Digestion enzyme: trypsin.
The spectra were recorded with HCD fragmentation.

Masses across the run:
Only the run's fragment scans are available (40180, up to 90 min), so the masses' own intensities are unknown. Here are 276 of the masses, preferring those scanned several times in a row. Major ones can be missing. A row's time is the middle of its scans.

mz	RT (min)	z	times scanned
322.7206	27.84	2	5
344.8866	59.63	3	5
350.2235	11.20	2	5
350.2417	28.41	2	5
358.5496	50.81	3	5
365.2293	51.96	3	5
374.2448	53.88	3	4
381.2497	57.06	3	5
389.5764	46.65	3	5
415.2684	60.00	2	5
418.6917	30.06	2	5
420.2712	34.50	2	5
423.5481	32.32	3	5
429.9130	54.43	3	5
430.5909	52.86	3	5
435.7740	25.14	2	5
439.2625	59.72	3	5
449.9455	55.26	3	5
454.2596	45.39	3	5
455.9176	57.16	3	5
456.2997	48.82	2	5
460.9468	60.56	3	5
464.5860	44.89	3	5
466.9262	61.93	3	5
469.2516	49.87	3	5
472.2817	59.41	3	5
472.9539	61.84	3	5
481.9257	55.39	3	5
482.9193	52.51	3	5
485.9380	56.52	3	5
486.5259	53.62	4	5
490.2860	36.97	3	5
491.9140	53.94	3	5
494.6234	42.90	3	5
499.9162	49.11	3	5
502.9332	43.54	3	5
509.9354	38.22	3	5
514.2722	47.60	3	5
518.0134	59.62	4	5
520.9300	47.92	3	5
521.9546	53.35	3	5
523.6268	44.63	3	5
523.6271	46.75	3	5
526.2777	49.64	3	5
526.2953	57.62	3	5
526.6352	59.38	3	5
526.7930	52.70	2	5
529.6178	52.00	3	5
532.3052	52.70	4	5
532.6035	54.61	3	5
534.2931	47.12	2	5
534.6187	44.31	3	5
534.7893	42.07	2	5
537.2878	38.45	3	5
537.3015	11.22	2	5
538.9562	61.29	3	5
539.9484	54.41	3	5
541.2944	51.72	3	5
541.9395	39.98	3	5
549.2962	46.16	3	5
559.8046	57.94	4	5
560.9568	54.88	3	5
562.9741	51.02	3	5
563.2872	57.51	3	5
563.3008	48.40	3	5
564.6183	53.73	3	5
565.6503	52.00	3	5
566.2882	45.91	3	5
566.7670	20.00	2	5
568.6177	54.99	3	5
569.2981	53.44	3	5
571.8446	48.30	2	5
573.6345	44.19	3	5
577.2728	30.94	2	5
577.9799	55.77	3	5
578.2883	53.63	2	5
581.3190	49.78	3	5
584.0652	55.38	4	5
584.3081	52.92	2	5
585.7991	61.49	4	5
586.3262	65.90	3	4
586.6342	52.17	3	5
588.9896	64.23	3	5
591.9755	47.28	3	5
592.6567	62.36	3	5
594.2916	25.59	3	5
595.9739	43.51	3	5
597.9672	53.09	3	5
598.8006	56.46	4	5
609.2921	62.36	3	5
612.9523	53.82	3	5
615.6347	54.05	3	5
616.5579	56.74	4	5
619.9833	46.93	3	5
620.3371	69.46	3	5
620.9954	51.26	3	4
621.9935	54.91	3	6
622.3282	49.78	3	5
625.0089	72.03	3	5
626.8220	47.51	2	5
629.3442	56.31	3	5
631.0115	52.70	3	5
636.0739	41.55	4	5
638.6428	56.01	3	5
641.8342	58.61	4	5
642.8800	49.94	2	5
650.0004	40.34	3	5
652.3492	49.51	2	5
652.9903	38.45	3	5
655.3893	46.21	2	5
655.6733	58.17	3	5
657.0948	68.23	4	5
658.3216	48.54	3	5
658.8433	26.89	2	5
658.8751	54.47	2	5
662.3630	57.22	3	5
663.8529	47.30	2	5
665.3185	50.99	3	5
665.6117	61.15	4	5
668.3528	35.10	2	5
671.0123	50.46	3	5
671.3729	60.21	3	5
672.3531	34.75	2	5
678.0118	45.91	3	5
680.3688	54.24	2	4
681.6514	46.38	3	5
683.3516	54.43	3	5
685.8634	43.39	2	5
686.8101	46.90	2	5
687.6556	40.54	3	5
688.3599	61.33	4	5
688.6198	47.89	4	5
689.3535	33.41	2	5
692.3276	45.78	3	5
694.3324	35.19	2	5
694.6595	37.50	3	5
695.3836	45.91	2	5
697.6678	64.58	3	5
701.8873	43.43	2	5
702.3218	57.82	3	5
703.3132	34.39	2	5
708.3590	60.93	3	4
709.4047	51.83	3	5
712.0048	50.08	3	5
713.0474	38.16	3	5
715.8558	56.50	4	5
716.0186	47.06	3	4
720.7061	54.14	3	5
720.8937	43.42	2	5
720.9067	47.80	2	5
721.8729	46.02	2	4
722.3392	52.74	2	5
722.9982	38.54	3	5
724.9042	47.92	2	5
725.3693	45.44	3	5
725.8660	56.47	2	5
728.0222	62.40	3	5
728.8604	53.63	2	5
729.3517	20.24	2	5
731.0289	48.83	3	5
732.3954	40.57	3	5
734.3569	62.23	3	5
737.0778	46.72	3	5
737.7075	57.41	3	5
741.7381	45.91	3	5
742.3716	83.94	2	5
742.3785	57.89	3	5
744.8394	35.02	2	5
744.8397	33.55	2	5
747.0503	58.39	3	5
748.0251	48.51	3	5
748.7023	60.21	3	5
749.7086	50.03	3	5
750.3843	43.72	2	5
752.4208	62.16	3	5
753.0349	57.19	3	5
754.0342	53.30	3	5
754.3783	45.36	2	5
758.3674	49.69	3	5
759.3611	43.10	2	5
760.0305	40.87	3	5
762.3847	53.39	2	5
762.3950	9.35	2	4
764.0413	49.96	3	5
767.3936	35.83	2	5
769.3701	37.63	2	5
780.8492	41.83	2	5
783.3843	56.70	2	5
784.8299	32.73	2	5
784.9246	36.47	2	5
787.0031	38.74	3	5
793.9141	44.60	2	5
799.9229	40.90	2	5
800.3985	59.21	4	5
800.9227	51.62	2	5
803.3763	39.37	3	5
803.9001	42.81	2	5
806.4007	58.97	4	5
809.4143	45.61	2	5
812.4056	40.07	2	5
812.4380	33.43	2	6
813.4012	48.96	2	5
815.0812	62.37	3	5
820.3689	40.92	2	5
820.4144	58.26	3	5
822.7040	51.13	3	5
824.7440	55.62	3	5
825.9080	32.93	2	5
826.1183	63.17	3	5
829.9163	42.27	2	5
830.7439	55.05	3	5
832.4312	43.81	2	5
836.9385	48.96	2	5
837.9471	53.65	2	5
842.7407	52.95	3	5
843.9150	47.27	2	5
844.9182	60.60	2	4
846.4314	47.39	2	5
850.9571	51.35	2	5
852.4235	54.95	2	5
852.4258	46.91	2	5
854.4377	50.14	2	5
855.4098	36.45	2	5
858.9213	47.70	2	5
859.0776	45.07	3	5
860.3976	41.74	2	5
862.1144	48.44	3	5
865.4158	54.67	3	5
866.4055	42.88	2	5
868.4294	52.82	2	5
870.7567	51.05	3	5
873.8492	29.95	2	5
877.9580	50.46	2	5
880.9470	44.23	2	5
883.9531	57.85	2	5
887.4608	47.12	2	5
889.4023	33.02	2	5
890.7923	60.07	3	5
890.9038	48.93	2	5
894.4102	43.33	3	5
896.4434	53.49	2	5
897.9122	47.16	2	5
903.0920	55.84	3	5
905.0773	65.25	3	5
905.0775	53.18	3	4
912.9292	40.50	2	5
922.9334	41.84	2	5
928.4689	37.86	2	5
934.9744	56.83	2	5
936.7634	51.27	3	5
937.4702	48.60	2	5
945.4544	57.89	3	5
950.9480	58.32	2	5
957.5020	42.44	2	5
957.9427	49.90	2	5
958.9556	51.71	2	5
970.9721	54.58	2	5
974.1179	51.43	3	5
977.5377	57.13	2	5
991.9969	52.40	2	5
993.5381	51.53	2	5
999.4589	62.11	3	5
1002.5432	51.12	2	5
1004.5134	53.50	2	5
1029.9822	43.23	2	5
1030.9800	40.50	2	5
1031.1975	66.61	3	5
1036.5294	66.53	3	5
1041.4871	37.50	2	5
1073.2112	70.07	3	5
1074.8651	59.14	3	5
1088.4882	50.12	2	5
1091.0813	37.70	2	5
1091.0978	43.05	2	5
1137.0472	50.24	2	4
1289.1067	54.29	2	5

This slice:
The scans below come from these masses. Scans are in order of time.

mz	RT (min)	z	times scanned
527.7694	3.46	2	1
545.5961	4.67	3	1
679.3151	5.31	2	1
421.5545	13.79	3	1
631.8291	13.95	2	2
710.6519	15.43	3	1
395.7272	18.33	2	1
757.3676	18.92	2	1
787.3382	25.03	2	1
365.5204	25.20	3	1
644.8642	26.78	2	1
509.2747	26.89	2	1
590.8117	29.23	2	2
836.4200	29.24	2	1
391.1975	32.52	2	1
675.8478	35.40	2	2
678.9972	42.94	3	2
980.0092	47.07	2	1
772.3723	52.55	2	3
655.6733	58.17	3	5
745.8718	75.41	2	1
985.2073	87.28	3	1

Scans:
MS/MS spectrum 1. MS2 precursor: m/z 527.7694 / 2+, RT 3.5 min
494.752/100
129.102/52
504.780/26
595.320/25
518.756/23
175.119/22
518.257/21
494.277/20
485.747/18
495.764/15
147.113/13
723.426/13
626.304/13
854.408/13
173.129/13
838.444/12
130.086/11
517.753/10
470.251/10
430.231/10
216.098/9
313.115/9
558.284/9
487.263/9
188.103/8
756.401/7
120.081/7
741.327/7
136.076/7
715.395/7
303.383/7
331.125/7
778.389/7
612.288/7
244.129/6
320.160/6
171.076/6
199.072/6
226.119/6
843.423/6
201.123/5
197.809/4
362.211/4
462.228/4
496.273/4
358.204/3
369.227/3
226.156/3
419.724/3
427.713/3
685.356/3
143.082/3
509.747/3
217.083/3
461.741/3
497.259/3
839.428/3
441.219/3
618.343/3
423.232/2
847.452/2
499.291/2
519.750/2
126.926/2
Top candidate: NTDKTAFTR selected as M+1, high, 90%
What each peak is: immonium F 120.081; y1+ 175.119; a2+ 188.103; b2-NH3+ 199.072; b2+ 216.098; b3-H2O+ 313.115; internal TAF 320.160; b3+ 331.125; y6++ 362.211; y7++ 419.724; y3+ 423.232; y8-NH3++ 461.741; y8++ 470.251; y4+ 494.277; parent-NH3++ 518.756; y5+ 595.320; y7+ 838.444

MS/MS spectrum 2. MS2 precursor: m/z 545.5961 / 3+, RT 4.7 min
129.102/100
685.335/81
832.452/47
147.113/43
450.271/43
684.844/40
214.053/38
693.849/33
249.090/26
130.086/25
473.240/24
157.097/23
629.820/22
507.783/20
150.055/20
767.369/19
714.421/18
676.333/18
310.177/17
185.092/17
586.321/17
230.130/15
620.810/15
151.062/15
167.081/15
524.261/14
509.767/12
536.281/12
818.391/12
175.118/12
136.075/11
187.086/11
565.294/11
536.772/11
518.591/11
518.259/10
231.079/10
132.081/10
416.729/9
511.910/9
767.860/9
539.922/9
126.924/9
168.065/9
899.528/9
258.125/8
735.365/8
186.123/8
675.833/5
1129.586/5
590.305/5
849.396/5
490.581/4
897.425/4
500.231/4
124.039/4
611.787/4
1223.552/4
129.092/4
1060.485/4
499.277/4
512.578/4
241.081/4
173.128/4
Top candidate: TM[Oxidation]QEDDGKKIYYK, very high, 99%
What each peak is: y1-H2O+ 129.102; y1-NH3+ 130.086; immonium Y 136.075; y1+ 147.113; b2-CH4SO+ 185.092; internal GK 186.123; b2-H2O+ 231.079; b2+ 249.090; y2+ 310.177; y7++ 450.271; y3+ 473.240; y8-NH3++ 499.277; y8++ 507.783; y12+++ 511.910; parent-CH4SO+++ 524.261; parent-NH3+++ 539.922; y9++ 565.294; y4+ 586.321; y10-H2O++ 620.810; y10++ 629.820; y11-H2O++ 684.844; y11-NH3++ 685.335; y11++ 693.849; y5+ 714.421; y12-CH4SO++ 735.365; y12++ 767.369; y7+ 899.528; y9+ 1129.586

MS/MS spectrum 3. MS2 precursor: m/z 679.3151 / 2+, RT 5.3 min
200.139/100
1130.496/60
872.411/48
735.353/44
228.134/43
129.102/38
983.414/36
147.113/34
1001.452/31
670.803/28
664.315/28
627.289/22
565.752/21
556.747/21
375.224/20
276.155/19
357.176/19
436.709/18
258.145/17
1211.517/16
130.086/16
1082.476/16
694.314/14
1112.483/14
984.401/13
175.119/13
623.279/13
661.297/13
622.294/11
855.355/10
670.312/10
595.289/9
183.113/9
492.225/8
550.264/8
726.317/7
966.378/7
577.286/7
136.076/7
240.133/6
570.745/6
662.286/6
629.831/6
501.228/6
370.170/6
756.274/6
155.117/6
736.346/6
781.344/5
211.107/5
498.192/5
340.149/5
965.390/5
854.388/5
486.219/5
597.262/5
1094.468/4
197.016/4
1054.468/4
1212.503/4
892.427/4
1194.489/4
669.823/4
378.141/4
Top candidate: NIEEHASSDVEK, very high, 99%
What each peak is: y1-H2O+ 129.102; y1-NH3+ 130.086; y1+ 147.113; a2+ 200.139; b2-NH3+ 211.107; b2+ 228.134; y2-H2O+ 258.145; y2+ 276.155; b3-NH3+ 340.149; b3+ 357.176; y3+ 375.224; y8++ 436.709; b4+ 486.219; y9-H2O++ 492.225; y9++ 501.228; y10-H2O++ 556.747; y10++ 565.752; y5+ 577.286; b11-H2O++ 597.262; y11++ 622.294; b5+ 623.279; y6+ 664.315; parent-H2O++ 670.312; parent-NH3++ 670.803; b6+ 694.314; y7+ 735.353; b7+ 781.344; y8+ 872.411; b9-H2O+ 965.390; b9-NH3+ 966.378; b9+ 983.414; y9+ 1001.452; b10+ 1082.476; y10-H2O+ 1112.483; y10+ 1130.496; b11-NH3+ 1194.489; b11+ 1211.517

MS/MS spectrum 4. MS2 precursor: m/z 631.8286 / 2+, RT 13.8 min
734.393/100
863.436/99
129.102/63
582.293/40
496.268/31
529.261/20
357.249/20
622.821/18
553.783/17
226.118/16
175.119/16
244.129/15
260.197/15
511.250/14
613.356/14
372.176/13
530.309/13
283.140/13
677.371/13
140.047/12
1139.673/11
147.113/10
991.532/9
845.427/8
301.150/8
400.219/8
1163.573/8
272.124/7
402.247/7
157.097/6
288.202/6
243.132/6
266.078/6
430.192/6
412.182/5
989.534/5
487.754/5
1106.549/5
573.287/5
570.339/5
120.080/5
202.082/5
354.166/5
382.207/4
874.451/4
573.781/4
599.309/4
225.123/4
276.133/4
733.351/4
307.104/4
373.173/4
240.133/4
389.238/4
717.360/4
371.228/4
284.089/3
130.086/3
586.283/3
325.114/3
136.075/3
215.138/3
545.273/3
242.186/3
Top candidate: VGDKEGFQNLR, very high, 99%
What each peak is: immonium F 120.080; a2+ 129.102; b2+ 157.097; y1+ 175.119; a3+ 244.129; b3+ 272.124; internal FQ 276.133; y2+ 288.202; internal GDK 301.150; internal DKE 373.173; b4-H2O+ 382.207; b4+ 400.219; y3+ 402.247; internal GDKE 430.192; y8-NH3++ 487.754; y8++ 496.268; b5-H2O+ 511.250; b5+ 529.261; y4+ 530.309; y9-NH3++ 545.273; y9++ 553.783; y10-H2O++ 573.287; y10-NH3++ 573.781; y10++ 582.293; b6+ 586.283; parent-H2O++ 622.821; y5+ 677.371; y6-NH3+ 717.360; b7+ 733.351; y6+ 734.393; y7-H2O+ 845.427; y7+ 863.436; y8+ 991.532; y9+ 1106.549; y10+ 1163.573

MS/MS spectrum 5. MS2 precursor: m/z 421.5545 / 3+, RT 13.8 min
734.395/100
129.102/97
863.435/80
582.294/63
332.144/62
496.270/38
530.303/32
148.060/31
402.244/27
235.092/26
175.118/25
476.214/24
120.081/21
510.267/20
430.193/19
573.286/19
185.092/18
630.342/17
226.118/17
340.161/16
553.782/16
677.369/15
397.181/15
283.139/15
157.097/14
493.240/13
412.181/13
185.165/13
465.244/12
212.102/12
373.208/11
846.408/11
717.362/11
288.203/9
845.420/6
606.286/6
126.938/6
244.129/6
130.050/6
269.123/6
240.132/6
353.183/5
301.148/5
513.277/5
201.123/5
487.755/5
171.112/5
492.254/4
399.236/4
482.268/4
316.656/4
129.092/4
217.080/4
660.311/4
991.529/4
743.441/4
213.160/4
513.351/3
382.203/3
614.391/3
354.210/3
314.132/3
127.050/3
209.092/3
Same neutral mass as scan 4, in a different charge state and at about the same time. Shared peaks include scan 4's y4+, y5+, y6+, y7+, y8+, y8++, y9++ and y10++.
Top candidate: VGDKEGFQNLR, very high, 99%
What each peak is: immonium F 120.081; a2+ 129.102; b2+ 157.097; y1+ 175.118; a3+ 244.129; y2+ 288.203; internal GDK 301.148; b4-H2O+ 382.203; y3+ 402.244; internal GDKE 430.193; y8-NH3++ 487.755; y8++ 496.270; y4-NH3+ 513.277; y4+ 530.303; y9++ 553.782; y10-H2O++ 573.286; y10++ 582.294; y5+ 677.369; y6-NH3+ 717.362; y6+ 734.395; y7-H2O+ 845.420; y7-NH3+ 846.408; y7+ 863.435; y8+ 991.529

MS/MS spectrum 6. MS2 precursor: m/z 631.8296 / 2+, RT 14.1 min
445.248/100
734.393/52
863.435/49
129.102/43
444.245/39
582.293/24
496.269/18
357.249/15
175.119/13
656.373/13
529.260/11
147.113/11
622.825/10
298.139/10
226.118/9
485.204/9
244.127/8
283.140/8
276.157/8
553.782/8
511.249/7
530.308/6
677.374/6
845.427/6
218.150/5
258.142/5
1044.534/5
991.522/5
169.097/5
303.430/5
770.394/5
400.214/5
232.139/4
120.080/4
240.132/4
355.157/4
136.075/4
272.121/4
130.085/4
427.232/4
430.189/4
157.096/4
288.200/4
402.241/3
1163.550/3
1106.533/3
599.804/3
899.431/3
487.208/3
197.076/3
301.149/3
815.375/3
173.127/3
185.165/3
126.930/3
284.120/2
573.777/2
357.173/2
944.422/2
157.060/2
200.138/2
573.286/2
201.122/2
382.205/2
Same precursor as scan 4 and at about the same time. Recurring here: that scan's y4+, y5+, y6+, y7+, y8+, y8++, y9++ and y10++.
Top candidate: VGDKEGFQNLR, very high, 99%
What each peak is: immonium F 120.080; a2+ 129.102; b2+ 157.096; y1+ 175.119; internal KE-H2O 240.132; a3+ 244.127; internal KE 258.142; b3+ 272.121; y2+ 288.200; internal GDK 301.149; b4-H2O+ 382.205; b4+ 400.214; y3+ 402.241; internal GDKE 430.189; y8++ 496.269; b5-H2O+ 511.249; b5+ 529.260; y4+ 530.308; y9++ 553.782; y10-H2O++ 573.286; y10-NH3++ 573.777; y10++ 582.293; parent-H2O++ 622.825; y5+ 677.374; y6+ 734.393; y7-H2O+ 845.427; y7+ 863.435; y8+ 991.522

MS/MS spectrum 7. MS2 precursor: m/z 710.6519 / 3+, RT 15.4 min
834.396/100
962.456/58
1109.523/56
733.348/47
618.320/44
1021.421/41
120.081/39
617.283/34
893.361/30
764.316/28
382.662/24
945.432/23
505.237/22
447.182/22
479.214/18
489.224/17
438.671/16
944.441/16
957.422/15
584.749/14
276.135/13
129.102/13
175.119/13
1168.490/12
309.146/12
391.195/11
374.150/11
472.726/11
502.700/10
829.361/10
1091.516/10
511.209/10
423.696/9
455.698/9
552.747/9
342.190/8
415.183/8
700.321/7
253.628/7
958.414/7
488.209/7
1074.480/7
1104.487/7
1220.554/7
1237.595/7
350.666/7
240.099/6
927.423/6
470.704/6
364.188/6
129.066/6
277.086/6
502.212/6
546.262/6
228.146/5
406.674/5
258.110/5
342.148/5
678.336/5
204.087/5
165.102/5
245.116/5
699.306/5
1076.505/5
Top candidate: RANM[Oxidation]QM[Oxidation]EQFQTDLNSER, very high, 99%
What each peak is: immonium F 120.081; y1+ 175.119; b2+ 228.146; internal EQ-H2O 240.099; b4++ 245.116; internal EQ 258.110; internal QF 276.135; internal M[Oxidation]E 277.086; b5++ 309.146; b3+ 342.190; b6-NH3++ 374.150; b6++ 382.662; y3+ 391.195; b7-NH3++ 438.671; b7++ 447.182; y8-H2O++ 472.726; y4-NH3+ 488.209; b4+ 489.224; b8-H2O++ 502.212; b8-NH3++ 502.700; y4+ 505.237; b8++ 511.209; y9-H2O++ 546.262; b9++ 584.749; b5+ 617.283; y5+ 618.320; b11++ 699.306; b6-CH4SO+ 700.321; y6+ 733.348; b6+ 764.316; b7-CH4SO+ 829.361; y7+ 834.396; b7+ 893.361; y8-H2O+ 944.441; y8-NH3+ 945.432; b8-CH4SO+ 957.422; y8+ 962.456; b8+ 1021.421; y9-H2O+ 1091.516; b9-CH4SO+ 1104.487; y9+ 1109.523; b9+ 1168.490; y10-NH3+ 1220.554

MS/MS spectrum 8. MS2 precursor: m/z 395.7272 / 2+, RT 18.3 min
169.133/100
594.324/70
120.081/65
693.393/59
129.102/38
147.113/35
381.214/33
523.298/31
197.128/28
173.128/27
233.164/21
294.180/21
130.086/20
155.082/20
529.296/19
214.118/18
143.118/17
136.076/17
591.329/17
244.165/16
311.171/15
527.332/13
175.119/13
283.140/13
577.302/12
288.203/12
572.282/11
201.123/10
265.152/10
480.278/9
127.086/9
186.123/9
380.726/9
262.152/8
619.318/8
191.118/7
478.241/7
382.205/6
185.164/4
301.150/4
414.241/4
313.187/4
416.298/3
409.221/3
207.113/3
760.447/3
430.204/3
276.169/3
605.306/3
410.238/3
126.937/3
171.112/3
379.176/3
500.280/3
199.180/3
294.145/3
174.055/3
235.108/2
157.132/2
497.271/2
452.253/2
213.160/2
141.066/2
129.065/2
Top candidate: PVNVSFK, very high, 99%
What each peak is: immonium F 120.081; y1-H2O+ 129.102; y1-NH3+ 130.086; y1+ 147.113; a2+ 169.133; internal VN-CO 186.123; b2+ 197.128; internal SF-CO 207.113; internal VN 214.118; internal SF 235.108; y2-H2O+ 276.169; internal NVS-H2O 283.140; b3-NH3+ 294.145; y2+ 294.180; internal NVS 301.150; b3+ 311.171; internal VNV 313.187; y3+ 381.214; b4+ 410.238; y4+ 480.278; b5+ 497.271; y5-NH3+ 577.302; y5+ 594.324; y6+ 693.393

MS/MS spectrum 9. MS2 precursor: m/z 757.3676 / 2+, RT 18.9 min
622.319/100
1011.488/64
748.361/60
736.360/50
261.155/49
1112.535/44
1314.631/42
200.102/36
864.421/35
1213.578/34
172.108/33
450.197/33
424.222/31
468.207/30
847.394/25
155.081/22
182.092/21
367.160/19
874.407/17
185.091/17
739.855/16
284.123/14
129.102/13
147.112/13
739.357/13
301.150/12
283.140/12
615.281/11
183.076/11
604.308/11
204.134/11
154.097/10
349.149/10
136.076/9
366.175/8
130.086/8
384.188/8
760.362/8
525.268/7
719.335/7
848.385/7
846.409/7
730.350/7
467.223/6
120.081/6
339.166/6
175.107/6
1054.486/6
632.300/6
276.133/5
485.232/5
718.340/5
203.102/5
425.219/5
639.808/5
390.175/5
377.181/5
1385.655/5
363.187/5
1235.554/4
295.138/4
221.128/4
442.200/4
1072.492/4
Top candidate: QATTTFQNPTYGGK, very high, 99%
What each peak is: immonium F 120.081; y1-H2O+ 129.102; y1-NH3+ 130.086; immonium Y 136.076; y1+ 147.112; a2+ 172.108; internal TT-CO 175.107; b2-H2O+ 182.092; b2-NH3+ 183.076; internal TT-H2O 185.091; b2+ 200.102; internal TT 203.102; y2+ 204.134; y3+ 261.155; internal FQ 276.133; b3-H2O+ 283.140; b3-NH3+ 284.123; b3+ 301.150; internal TFQ 377.181; b4-H2O+ 384.188; internal FQN 390.175; y4+ 424.222; b5-H2O+ 485.232; y5+ 525.268; y6-H2O+ 604.308; y6+ 622.319; b6-H2O+ 632.300; y7-NH3+ 719.335; y7+ 736.360; parent-H2O++ 748.361; b7-H2O+ 760.362; y8-H2O+ 846.409; y8-NH3+ 847.394; y8+ 864.421; b8-H2O+ 874.407; y9+ 1011.488; y10+ 1112.535; y11+ 1213.578; y12+ 1314.631; y13+ 1385.655

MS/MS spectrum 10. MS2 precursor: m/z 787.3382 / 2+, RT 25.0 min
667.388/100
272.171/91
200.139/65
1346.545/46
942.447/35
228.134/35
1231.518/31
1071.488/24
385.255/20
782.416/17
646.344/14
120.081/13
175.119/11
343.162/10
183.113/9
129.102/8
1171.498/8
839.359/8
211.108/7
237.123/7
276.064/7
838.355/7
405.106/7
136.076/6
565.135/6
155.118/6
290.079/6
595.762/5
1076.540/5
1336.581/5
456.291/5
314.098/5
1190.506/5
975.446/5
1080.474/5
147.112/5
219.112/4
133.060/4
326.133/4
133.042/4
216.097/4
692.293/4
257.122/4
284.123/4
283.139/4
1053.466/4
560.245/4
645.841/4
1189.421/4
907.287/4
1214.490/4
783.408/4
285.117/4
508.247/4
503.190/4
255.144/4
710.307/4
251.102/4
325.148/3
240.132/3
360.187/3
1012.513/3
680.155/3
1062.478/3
Top candidate: NLDC[Carbamidomethyl]EC[Carbamidomethyl]DPNAIPR, very high, 99%
What each peak is: immonium C(cam) 133.042; y1+ 175.119; a2+ 200.139; b2-NH3+ 211.108; b2+ 228.134; y2-NH3+ 255.144; y2+ 272.171; internal DC[Carbamidomethyl] 276.064; internal PNA 283.139; internal C[Carbamidomethyl]E 290.079; b3-H2O+ 325.148; b3-NH3+ 326.133; b3+ 343.162; y3+ 385.255; internal DC[Carbamidomethyl]E 405.106; y4+ 456.291; b4+ 503.190; internal DC[Carbamidomethyl]EC[Carbamidomethyl] 565.135; y6+ 667.388; y7+ 782.416; b7+ 907.287; y8+ 942.447; y9+ 1071.488; b10+ 1189.421; y10-NH3+ 1214.490; y10+ 1231.518; y11+ 1346.545

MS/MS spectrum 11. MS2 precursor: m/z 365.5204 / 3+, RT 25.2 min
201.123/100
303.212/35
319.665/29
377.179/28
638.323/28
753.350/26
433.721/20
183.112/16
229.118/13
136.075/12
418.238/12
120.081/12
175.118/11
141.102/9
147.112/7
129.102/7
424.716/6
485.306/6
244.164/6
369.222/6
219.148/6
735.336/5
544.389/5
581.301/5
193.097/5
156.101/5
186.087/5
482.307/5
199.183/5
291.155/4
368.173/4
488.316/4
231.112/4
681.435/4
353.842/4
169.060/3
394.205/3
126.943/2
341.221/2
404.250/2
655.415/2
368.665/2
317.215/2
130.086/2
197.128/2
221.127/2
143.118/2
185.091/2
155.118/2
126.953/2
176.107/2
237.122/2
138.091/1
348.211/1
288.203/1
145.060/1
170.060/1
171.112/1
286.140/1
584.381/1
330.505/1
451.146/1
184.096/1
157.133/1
Top candidate: DLLDGYDKR, very high, 99%
What each peak is: immonium Y 136.075; y1+ 175.118; a2+ 201.123; b2+ 229.118; internal LDG 286.140; y4++ 291.155; y2+ 303.212; y5++ 319.665; y6-H2O++ 368.173; y6-NH3++ 368.665; y6++ 377.179; y3+ 418.238; y7-H2O++ 424.716; y7++ 433.721; internal DGYD 451.146; y4+ 581.301; y5+ 638.323; y6-H2O+ 735.336; y6+ 753.350

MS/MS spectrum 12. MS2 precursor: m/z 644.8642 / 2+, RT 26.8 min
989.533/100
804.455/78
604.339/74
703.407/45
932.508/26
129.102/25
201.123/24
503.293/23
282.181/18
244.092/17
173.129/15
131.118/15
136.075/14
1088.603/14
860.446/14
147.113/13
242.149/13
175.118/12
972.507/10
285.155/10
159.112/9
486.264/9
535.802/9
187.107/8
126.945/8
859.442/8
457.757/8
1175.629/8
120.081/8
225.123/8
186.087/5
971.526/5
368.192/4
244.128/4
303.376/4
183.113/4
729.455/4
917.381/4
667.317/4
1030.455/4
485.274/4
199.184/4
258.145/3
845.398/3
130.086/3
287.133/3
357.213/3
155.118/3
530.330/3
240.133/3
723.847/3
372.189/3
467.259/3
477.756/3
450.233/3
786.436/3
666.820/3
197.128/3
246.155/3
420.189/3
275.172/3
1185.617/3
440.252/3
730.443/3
Top candidate: LSVGQTVTGTVAR, very high, 99%
What each peak is: internal SV-CO 159.112; a2+ 173.129; y1+ 175.118; b2-H2O+ 183.113; internal GQ 186.087; internal SV 187.107; b2+ 201.123; internal VTG-H2O 240.133; internal SVG 244.128; y2+ 246.155; internal VTG 258.145; b3-H2O+ 282.181; internal VGQ 285.155; internal GQT 287.133; b4+ 357.213; internal SVGQ 372.189; y9-H2O++ 457.757; b5-H2O+ 467.259; b5+ 485.274; y5-NH3+ 486.264; y5+ 503.293; y11-H2O++ 535.802; y6+ 604.339; y7+ 703.407; b8+ 786.436; y8+ 804.455; y9+ 932.508; y10-H2O+ 971.526; y10-NH3+ 972.507; y10+ 989.533; y11+ 1088.603; y12+ 1175.629

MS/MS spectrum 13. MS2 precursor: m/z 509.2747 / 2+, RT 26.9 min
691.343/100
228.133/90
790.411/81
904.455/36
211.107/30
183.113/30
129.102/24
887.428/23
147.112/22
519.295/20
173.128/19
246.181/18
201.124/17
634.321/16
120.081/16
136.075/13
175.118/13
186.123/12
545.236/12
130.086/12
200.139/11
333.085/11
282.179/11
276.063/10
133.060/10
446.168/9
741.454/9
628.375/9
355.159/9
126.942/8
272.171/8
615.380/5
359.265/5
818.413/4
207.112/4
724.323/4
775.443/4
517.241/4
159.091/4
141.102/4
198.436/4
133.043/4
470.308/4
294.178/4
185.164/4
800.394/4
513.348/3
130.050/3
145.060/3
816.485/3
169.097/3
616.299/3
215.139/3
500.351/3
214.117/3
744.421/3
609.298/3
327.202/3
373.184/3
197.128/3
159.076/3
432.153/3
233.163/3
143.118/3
Top candidate: LNVGDC[Carbamidomethyl]IVK, very high, 99%
What each peak is: y1-H2O+ 129.102; y1-NH3+ 130.086; immonium C(cam) 133.043; y1+ 147.112; internal NV-CO 186.123; a2+ 200.139; b2-NH3+ 211.107; internal NV 214.117; b2+ 228.133; y2+ 246.181; internal DC[Carbamidomethyl] 276.063; b3+ 327.202; internal GDC[Carbamidomethyl] 333.085; y3+ 359.265; internal VGDC[Carbamidomethyl] 432.153; internal GDC[Carbamidomethyl]I 446.168; y4+ 519.295; y5+ 634.321; y6+ 691.343; y7+ 790.411; y8-NH3+ 887.428; y8+ 904.455

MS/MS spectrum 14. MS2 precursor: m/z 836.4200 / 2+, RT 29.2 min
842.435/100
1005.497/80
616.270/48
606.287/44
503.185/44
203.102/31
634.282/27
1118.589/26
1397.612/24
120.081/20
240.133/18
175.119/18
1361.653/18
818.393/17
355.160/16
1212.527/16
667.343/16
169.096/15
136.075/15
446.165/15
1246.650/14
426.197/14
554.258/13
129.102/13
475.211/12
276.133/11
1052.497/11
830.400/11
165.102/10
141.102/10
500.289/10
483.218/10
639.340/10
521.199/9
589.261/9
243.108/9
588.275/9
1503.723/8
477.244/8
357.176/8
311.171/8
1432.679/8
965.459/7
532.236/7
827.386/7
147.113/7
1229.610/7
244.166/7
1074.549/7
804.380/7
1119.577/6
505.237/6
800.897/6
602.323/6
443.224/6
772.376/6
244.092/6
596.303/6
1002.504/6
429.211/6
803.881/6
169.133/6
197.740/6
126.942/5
Top candidate: APAADQIYPSGTPVER, very high, 99%
What each peak is: immonium Y 136.075; a2+ 141.102; b2+ 169.096; y1+ 175.119; b3+ 240.133; internal DQ 244.092; b4+ 311.171; internal PAAD 355.160; internal DQI 357.176; b5+ 426.197; internal PAADQ 483.218; y4+ 500.289; b6+ 554.258; internal PAADQI 596.303; a7+ 639.340; b7+ 667.343; y15++ 800.897; b8+ 830.400; y8+ 842.435; y9+ 1005.497; y10+ 1118.589; y11-NH3+ 1229.610; y11+ 1246.650; y12+ 1361.653; y13+ 1432.679; y14+ 1503.723

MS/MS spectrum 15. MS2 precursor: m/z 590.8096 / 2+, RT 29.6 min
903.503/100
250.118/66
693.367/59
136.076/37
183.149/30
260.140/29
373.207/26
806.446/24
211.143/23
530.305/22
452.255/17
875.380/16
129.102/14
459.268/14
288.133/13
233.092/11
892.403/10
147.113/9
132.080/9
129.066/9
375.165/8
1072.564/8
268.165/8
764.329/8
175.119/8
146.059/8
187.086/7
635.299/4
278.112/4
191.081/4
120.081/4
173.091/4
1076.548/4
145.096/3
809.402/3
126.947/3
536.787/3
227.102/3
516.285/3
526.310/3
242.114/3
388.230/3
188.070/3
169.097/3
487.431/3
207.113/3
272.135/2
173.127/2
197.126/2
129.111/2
Top candidate: NYPLYAAVNR, very high, 99%
What each peak is: immonium Y 136.076; y1+ 175.119; internal PL-CO 183.149; internal PL 211.143; a2+ 250.118; y2-NH3+ 272.135; b2+ 278.112; b3+ 375.165; y3+ 388.230; y8++ 452.255; y4+ 459.268; internal PLYAA 516.285; y5+ 530.305; y6+ 693.367; y7+ 806.446; y8+ 903.503

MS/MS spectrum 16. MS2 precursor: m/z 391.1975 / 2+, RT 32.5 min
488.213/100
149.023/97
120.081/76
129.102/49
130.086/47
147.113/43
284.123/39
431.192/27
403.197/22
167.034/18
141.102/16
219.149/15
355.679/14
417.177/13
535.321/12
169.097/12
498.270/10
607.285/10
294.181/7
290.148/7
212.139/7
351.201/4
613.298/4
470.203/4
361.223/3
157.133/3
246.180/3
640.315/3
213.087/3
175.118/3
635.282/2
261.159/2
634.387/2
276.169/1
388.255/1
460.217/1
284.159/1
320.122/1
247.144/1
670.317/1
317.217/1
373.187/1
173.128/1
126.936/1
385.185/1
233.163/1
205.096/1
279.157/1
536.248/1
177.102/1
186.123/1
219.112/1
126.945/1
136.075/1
Top candidate: APDFFGK, low, 50%; or APDFGFK, very low, 5%
Two adjacent residues could be the other way round.
What each peak is under the best match: immonium F 120.081; y1-H2O+ 129.102; y1-NH3+ 130.086; a2+ 141.102; y1+ 147.113; b2+ 169.097; internal FG-CO 177.102; y2-H2O+ 186.123; internal FG 205.096; internal PD 213.087; b3+ 284.123; y3+ 351.201; y6++ 355.679; a4+ 403.197; b4+ 431.192; y4+ 498.270; a6+ 607.285; y5+ 613.298; b6+ 635.282

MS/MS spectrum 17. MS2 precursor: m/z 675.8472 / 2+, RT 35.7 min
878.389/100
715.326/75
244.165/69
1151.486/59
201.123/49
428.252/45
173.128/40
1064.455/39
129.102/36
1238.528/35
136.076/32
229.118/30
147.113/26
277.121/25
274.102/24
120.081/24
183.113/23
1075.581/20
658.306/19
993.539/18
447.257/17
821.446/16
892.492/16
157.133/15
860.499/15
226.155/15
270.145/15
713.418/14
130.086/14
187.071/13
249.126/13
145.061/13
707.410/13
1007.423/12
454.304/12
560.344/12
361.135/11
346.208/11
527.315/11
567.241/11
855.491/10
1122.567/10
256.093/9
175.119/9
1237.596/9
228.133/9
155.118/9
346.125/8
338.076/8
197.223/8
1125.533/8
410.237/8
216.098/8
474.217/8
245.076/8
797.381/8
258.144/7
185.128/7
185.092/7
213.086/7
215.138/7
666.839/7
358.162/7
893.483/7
Top candidate: LDETANFLTAQK, very high, 99%
What each peak is: immonium F 120.081; y1-H2O+ 129.102; y1-NH3+ 130.086; y1+ 147.113; a2+ 201.123; b2+ 229.118; y2-NH3+ 258.144; internal DET 346.125; y3+ 346.208; b3+ 358.162; y4+ 447.257; y5+ 560.344; parent-H2O++ 666.839; y6+ 707.410; y7+ 821.446; y8+ 892.492; y9+ 993.539; y10+ 1122.567; y11+ 1237.596

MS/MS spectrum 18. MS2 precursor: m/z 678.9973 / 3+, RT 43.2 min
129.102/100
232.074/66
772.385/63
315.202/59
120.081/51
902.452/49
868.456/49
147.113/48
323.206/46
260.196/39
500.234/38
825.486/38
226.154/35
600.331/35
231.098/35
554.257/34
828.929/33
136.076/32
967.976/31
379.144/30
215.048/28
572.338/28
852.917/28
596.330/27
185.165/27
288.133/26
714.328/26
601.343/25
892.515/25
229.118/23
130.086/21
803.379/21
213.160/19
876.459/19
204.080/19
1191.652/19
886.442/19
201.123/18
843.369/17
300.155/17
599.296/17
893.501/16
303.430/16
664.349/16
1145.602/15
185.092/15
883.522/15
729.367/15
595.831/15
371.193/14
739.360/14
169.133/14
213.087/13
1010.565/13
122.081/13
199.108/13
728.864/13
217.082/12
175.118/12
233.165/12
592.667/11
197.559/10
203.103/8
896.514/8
Top candidate: AC[Carbamidomethyl]FLSESTENAPKPQDLK, very high, 99%
What each peak is: immonium F 120.081; y1-H2O+ 129.102; y1-NH3+ 130.086; y1+ 147.113; a2+ 204.080; b2+ 232.074; y2+ 260.196; internal PKP 323.206; b3+ 379.144; y5+ 600.331; y12++ 664.349; y13++ 728.864; y13++ M+1 729.367; y14++ 772.385; y7+ 825.486; y15++ 828.929; y8+ 896.514; y16++ 902.452; y9+ 1010.565

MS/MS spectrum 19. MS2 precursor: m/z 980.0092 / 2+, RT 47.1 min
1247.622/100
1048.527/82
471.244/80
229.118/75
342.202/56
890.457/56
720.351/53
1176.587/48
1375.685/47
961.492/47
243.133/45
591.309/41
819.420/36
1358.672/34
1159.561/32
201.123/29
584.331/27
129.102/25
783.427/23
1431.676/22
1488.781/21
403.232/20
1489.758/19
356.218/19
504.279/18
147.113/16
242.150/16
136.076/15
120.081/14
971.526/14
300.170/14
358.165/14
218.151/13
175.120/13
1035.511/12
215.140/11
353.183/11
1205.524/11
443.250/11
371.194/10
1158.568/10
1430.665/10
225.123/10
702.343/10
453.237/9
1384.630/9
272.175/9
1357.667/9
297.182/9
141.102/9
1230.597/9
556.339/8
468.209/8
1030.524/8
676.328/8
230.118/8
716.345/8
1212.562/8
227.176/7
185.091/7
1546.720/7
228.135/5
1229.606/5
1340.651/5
Top candidate: DLLELQAQSAAVESTGQAK, very high, 99%
What each peak is: y1-H2O+ 129.102; y1+ 147.113; a2+ 201.123; internal LE-CO 215.140; y2+ 218.151; internal LE-H2O 225.123; internal LL 227.176; b2+ 229.118; internal LQ 242.150; internal LE 243.133; b3+ 342.202; internal ELQ-H2O 353.183; internal LLE 356.218; internal ELQ 371.194; y4+ 403.232; a4+ 443.250; b4-H2O+ 453.237; b4+ 471.244; y5+ 504.279; b5+ 584.331; y6+ 591.309; y7-H2O+ 702.343; y7+ 720.351; b7+ 783.427; y8+ 819.420; y9+ 890.457; y10+ 961.492; y11-H2O+ 1030.524; y11+ 1048.527; y12-H2O+ 1158.568; y12-NH3+ 1159.561; y12+ 1176.587; y13-H2O+ 1229.606; y13-NH3+ 1230.597; y13+ 1247.622; y14-H2O+ 1357.667; y14+ 1375.685

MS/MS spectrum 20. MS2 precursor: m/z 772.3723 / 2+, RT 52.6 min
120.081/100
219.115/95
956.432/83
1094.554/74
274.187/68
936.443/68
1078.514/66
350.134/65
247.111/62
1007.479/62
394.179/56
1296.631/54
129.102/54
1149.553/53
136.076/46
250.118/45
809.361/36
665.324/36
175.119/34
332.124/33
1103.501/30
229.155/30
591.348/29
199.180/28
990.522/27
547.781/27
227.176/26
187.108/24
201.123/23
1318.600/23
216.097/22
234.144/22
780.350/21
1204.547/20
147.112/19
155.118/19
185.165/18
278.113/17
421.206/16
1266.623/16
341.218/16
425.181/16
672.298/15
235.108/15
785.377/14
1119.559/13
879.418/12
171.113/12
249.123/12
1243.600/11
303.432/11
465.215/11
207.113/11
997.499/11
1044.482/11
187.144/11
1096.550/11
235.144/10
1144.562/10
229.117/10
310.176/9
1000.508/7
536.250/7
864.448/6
Top candidate: FSDVPC[Carbamidomethyl]TIEAIYK selected as M+1, high, 90%
What each peak is: immonium F 120.081; y1-H2O+ 129.102; immonium Y 136.076; y1+ 147.112; a2+ 207.113; b2+ 235.108; y2+ 310.176; b3-H2O+ 332.124; b3+ 350.134; y9++ 547.781; internal PC[Carbamidomethyl]TIEA 672.298; y8+ 997.499; y9+ 1094.554

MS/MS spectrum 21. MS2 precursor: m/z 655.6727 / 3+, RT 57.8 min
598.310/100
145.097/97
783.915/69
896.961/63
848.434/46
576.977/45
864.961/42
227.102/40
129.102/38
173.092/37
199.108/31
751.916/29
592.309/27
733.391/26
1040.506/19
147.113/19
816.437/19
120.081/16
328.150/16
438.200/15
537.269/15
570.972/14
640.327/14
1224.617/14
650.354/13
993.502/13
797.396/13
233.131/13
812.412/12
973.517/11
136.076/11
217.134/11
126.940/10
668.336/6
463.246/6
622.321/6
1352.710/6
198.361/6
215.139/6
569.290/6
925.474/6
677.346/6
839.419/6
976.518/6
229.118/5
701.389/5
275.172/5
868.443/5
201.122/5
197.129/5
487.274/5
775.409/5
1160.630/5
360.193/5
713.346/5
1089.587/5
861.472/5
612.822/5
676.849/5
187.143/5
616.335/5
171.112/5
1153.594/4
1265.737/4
Top candidate: TAPETLKAIDKM[Oxidation]IDM[Oxidation]GAK, high, 90%
What each peak is: y1-H2O+ 129.102; a2+ 145.097; y1+ 147.113; b2+ 173.092; y2-NH3+ 201.122; y3+ 275.172; internal PET 328.150; y16+++ 598.310; y12-NH3++ 668.336; y12++ 676.849; y12++ M+1 677.346; y13-CH4SO++ 701.389; y13++ 733.391; y14-CH4SO++ 751.916; y14-NH3++ 775.409; y14++ 783.915; y15-CH4SO++ 816.437; y15++ 848.434; y16-CH4SO++ 864.961; y16++ 896.961

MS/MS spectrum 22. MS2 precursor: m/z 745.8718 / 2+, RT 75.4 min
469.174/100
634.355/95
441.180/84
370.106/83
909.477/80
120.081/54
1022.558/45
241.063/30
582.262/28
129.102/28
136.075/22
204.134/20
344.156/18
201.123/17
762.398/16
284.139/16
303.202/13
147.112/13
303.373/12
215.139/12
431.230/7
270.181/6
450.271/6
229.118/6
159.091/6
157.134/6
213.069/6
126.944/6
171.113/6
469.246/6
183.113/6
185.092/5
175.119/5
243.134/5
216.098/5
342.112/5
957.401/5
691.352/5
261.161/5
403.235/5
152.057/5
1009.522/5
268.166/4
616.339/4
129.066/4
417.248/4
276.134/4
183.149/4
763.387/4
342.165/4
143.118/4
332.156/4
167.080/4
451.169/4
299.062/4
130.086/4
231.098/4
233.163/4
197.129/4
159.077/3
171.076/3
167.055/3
Top candidate: C[Pyro-carbamidomethyl]PEVLFQPSFVGK, moderate, 75%
What each peak is: immonium F 120.081; y1-H2O+ 129.102; y1-NH3+ 130.086; y1+ 147.112; internal PS-H2O 167.080; internal PS 185.092; internal EV-CO 201.123; y2+ 204.134; a2+ 213.069; internal EV 229.118; internal LF-CO 233.163; b2+ 241.063; internal LF 261.161; internal FQ 276.134; y3+ 303.202; a3+ 342.112; b3+ 370.106; internal PSFV 431.230; a4+ 441.180; y4+ 450.271; b4+ 469.174; b5+ 582.262; y6-H2O+ 616.339; y6+ 634.355; y8+ 909.477; y9+ 1022.558

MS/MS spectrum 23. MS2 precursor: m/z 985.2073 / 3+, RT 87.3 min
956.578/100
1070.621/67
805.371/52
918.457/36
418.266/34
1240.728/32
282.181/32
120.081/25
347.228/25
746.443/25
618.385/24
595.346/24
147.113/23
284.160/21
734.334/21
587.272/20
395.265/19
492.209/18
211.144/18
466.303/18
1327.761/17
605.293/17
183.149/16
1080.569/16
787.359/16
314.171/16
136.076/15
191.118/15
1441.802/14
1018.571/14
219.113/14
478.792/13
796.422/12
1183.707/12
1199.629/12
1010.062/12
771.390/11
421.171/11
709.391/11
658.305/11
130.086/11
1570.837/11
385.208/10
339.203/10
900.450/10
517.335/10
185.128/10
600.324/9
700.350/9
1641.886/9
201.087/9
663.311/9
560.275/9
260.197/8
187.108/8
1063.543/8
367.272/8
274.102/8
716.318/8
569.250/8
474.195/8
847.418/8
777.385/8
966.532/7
Top candidate: AFSDALEAIPLALAENSGLNPIQTVASIK, high, 90%
What each peak is: immonium F 120.081; y1-NH3+ 130.086; y1+ 147.113; internal IP-CO 183.149; internal AL 185.128; a2+ 191.118; internal EA 201.087; internal IP 211.144; b2+ 219.113; y2+ 260.197; internal SDA 274.102; internal AIP 282.181; internal ALE 314.171; internal PIQ 339.203; y3+ 347.228; internal ALEA 385.208; internal AIPL 395.265; y4+ 418.266; b4+ 421.171; internal PLALA 466.303; b5-H2O+ 474.195; y9++ 478.792; b5+ 492.209; y5+ 517.335; internal PLALAE 595.346; b6+ 605.293; y6+ 618.385; b7+ 734.334; y7+ 746.443; b8-H2O+ 787.359; b8+ 805.371; b9-H2O+ 900.450; b9+ 918.457; y9+ 956.578; y20-NH3++ 1010.062; y20++ 1018.571; y10+ 1070.621; y11+ 1183.707; b12+ 1199.629; y12+ 1240.728; y13+ 1327.761; y14+ 1441.802; y15+ 1570.837; y16+ 1641.886

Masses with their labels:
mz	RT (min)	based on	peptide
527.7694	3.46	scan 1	NTDKTAFTR selected as M+1
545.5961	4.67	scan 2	TM[Oxidation]QEDDGKKIYYK
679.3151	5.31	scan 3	NIEEHASSDVEK
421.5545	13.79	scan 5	VGDKEGFQNLR
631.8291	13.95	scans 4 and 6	VGDKEGFQNLR
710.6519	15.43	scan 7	RANM[Oxidation]QM[Oxidation]EQFQTDLNSER
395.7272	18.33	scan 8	PVNVSFK
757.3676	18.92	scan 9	QATTTFQNPTYGGK
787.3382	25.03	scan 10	NLDC[Carbamidomethyl]EC[Carbamidomethyl]DPNAIPR
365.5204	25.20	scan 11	DLLDGYDKR
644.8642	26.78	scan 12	LSVGQTVTGTVAR
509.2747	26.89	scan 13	LNVGDC[Carbamidomethyl]IVK
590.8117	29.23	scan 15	NYPLYAAVNR
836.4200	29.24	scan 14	APAADQIYPSGTPVER
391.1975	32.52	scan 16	APDFFGK (uncertain)
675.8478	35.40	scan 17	LDETANFLTAQK
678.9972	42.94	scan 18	AC[Carbamidomethyl]FLSESTENAPKPQDLK
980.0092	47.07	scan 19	DLLELQAQSAAVESTGQAK
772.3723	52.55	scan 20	FSDVPC[Carbamidomethyl]TIEAIYK selected as M+1
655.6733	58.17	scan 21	TAPETLKAIDKM[Oxidation]IDM[Oxidation]GAK
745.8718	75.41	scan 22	C[Pyro-carbamidomethyl]PEVLFQPSFVGK (uncertain)
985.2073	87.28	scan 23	AFSDALEAIPLALAENSGLNPIQTVASIK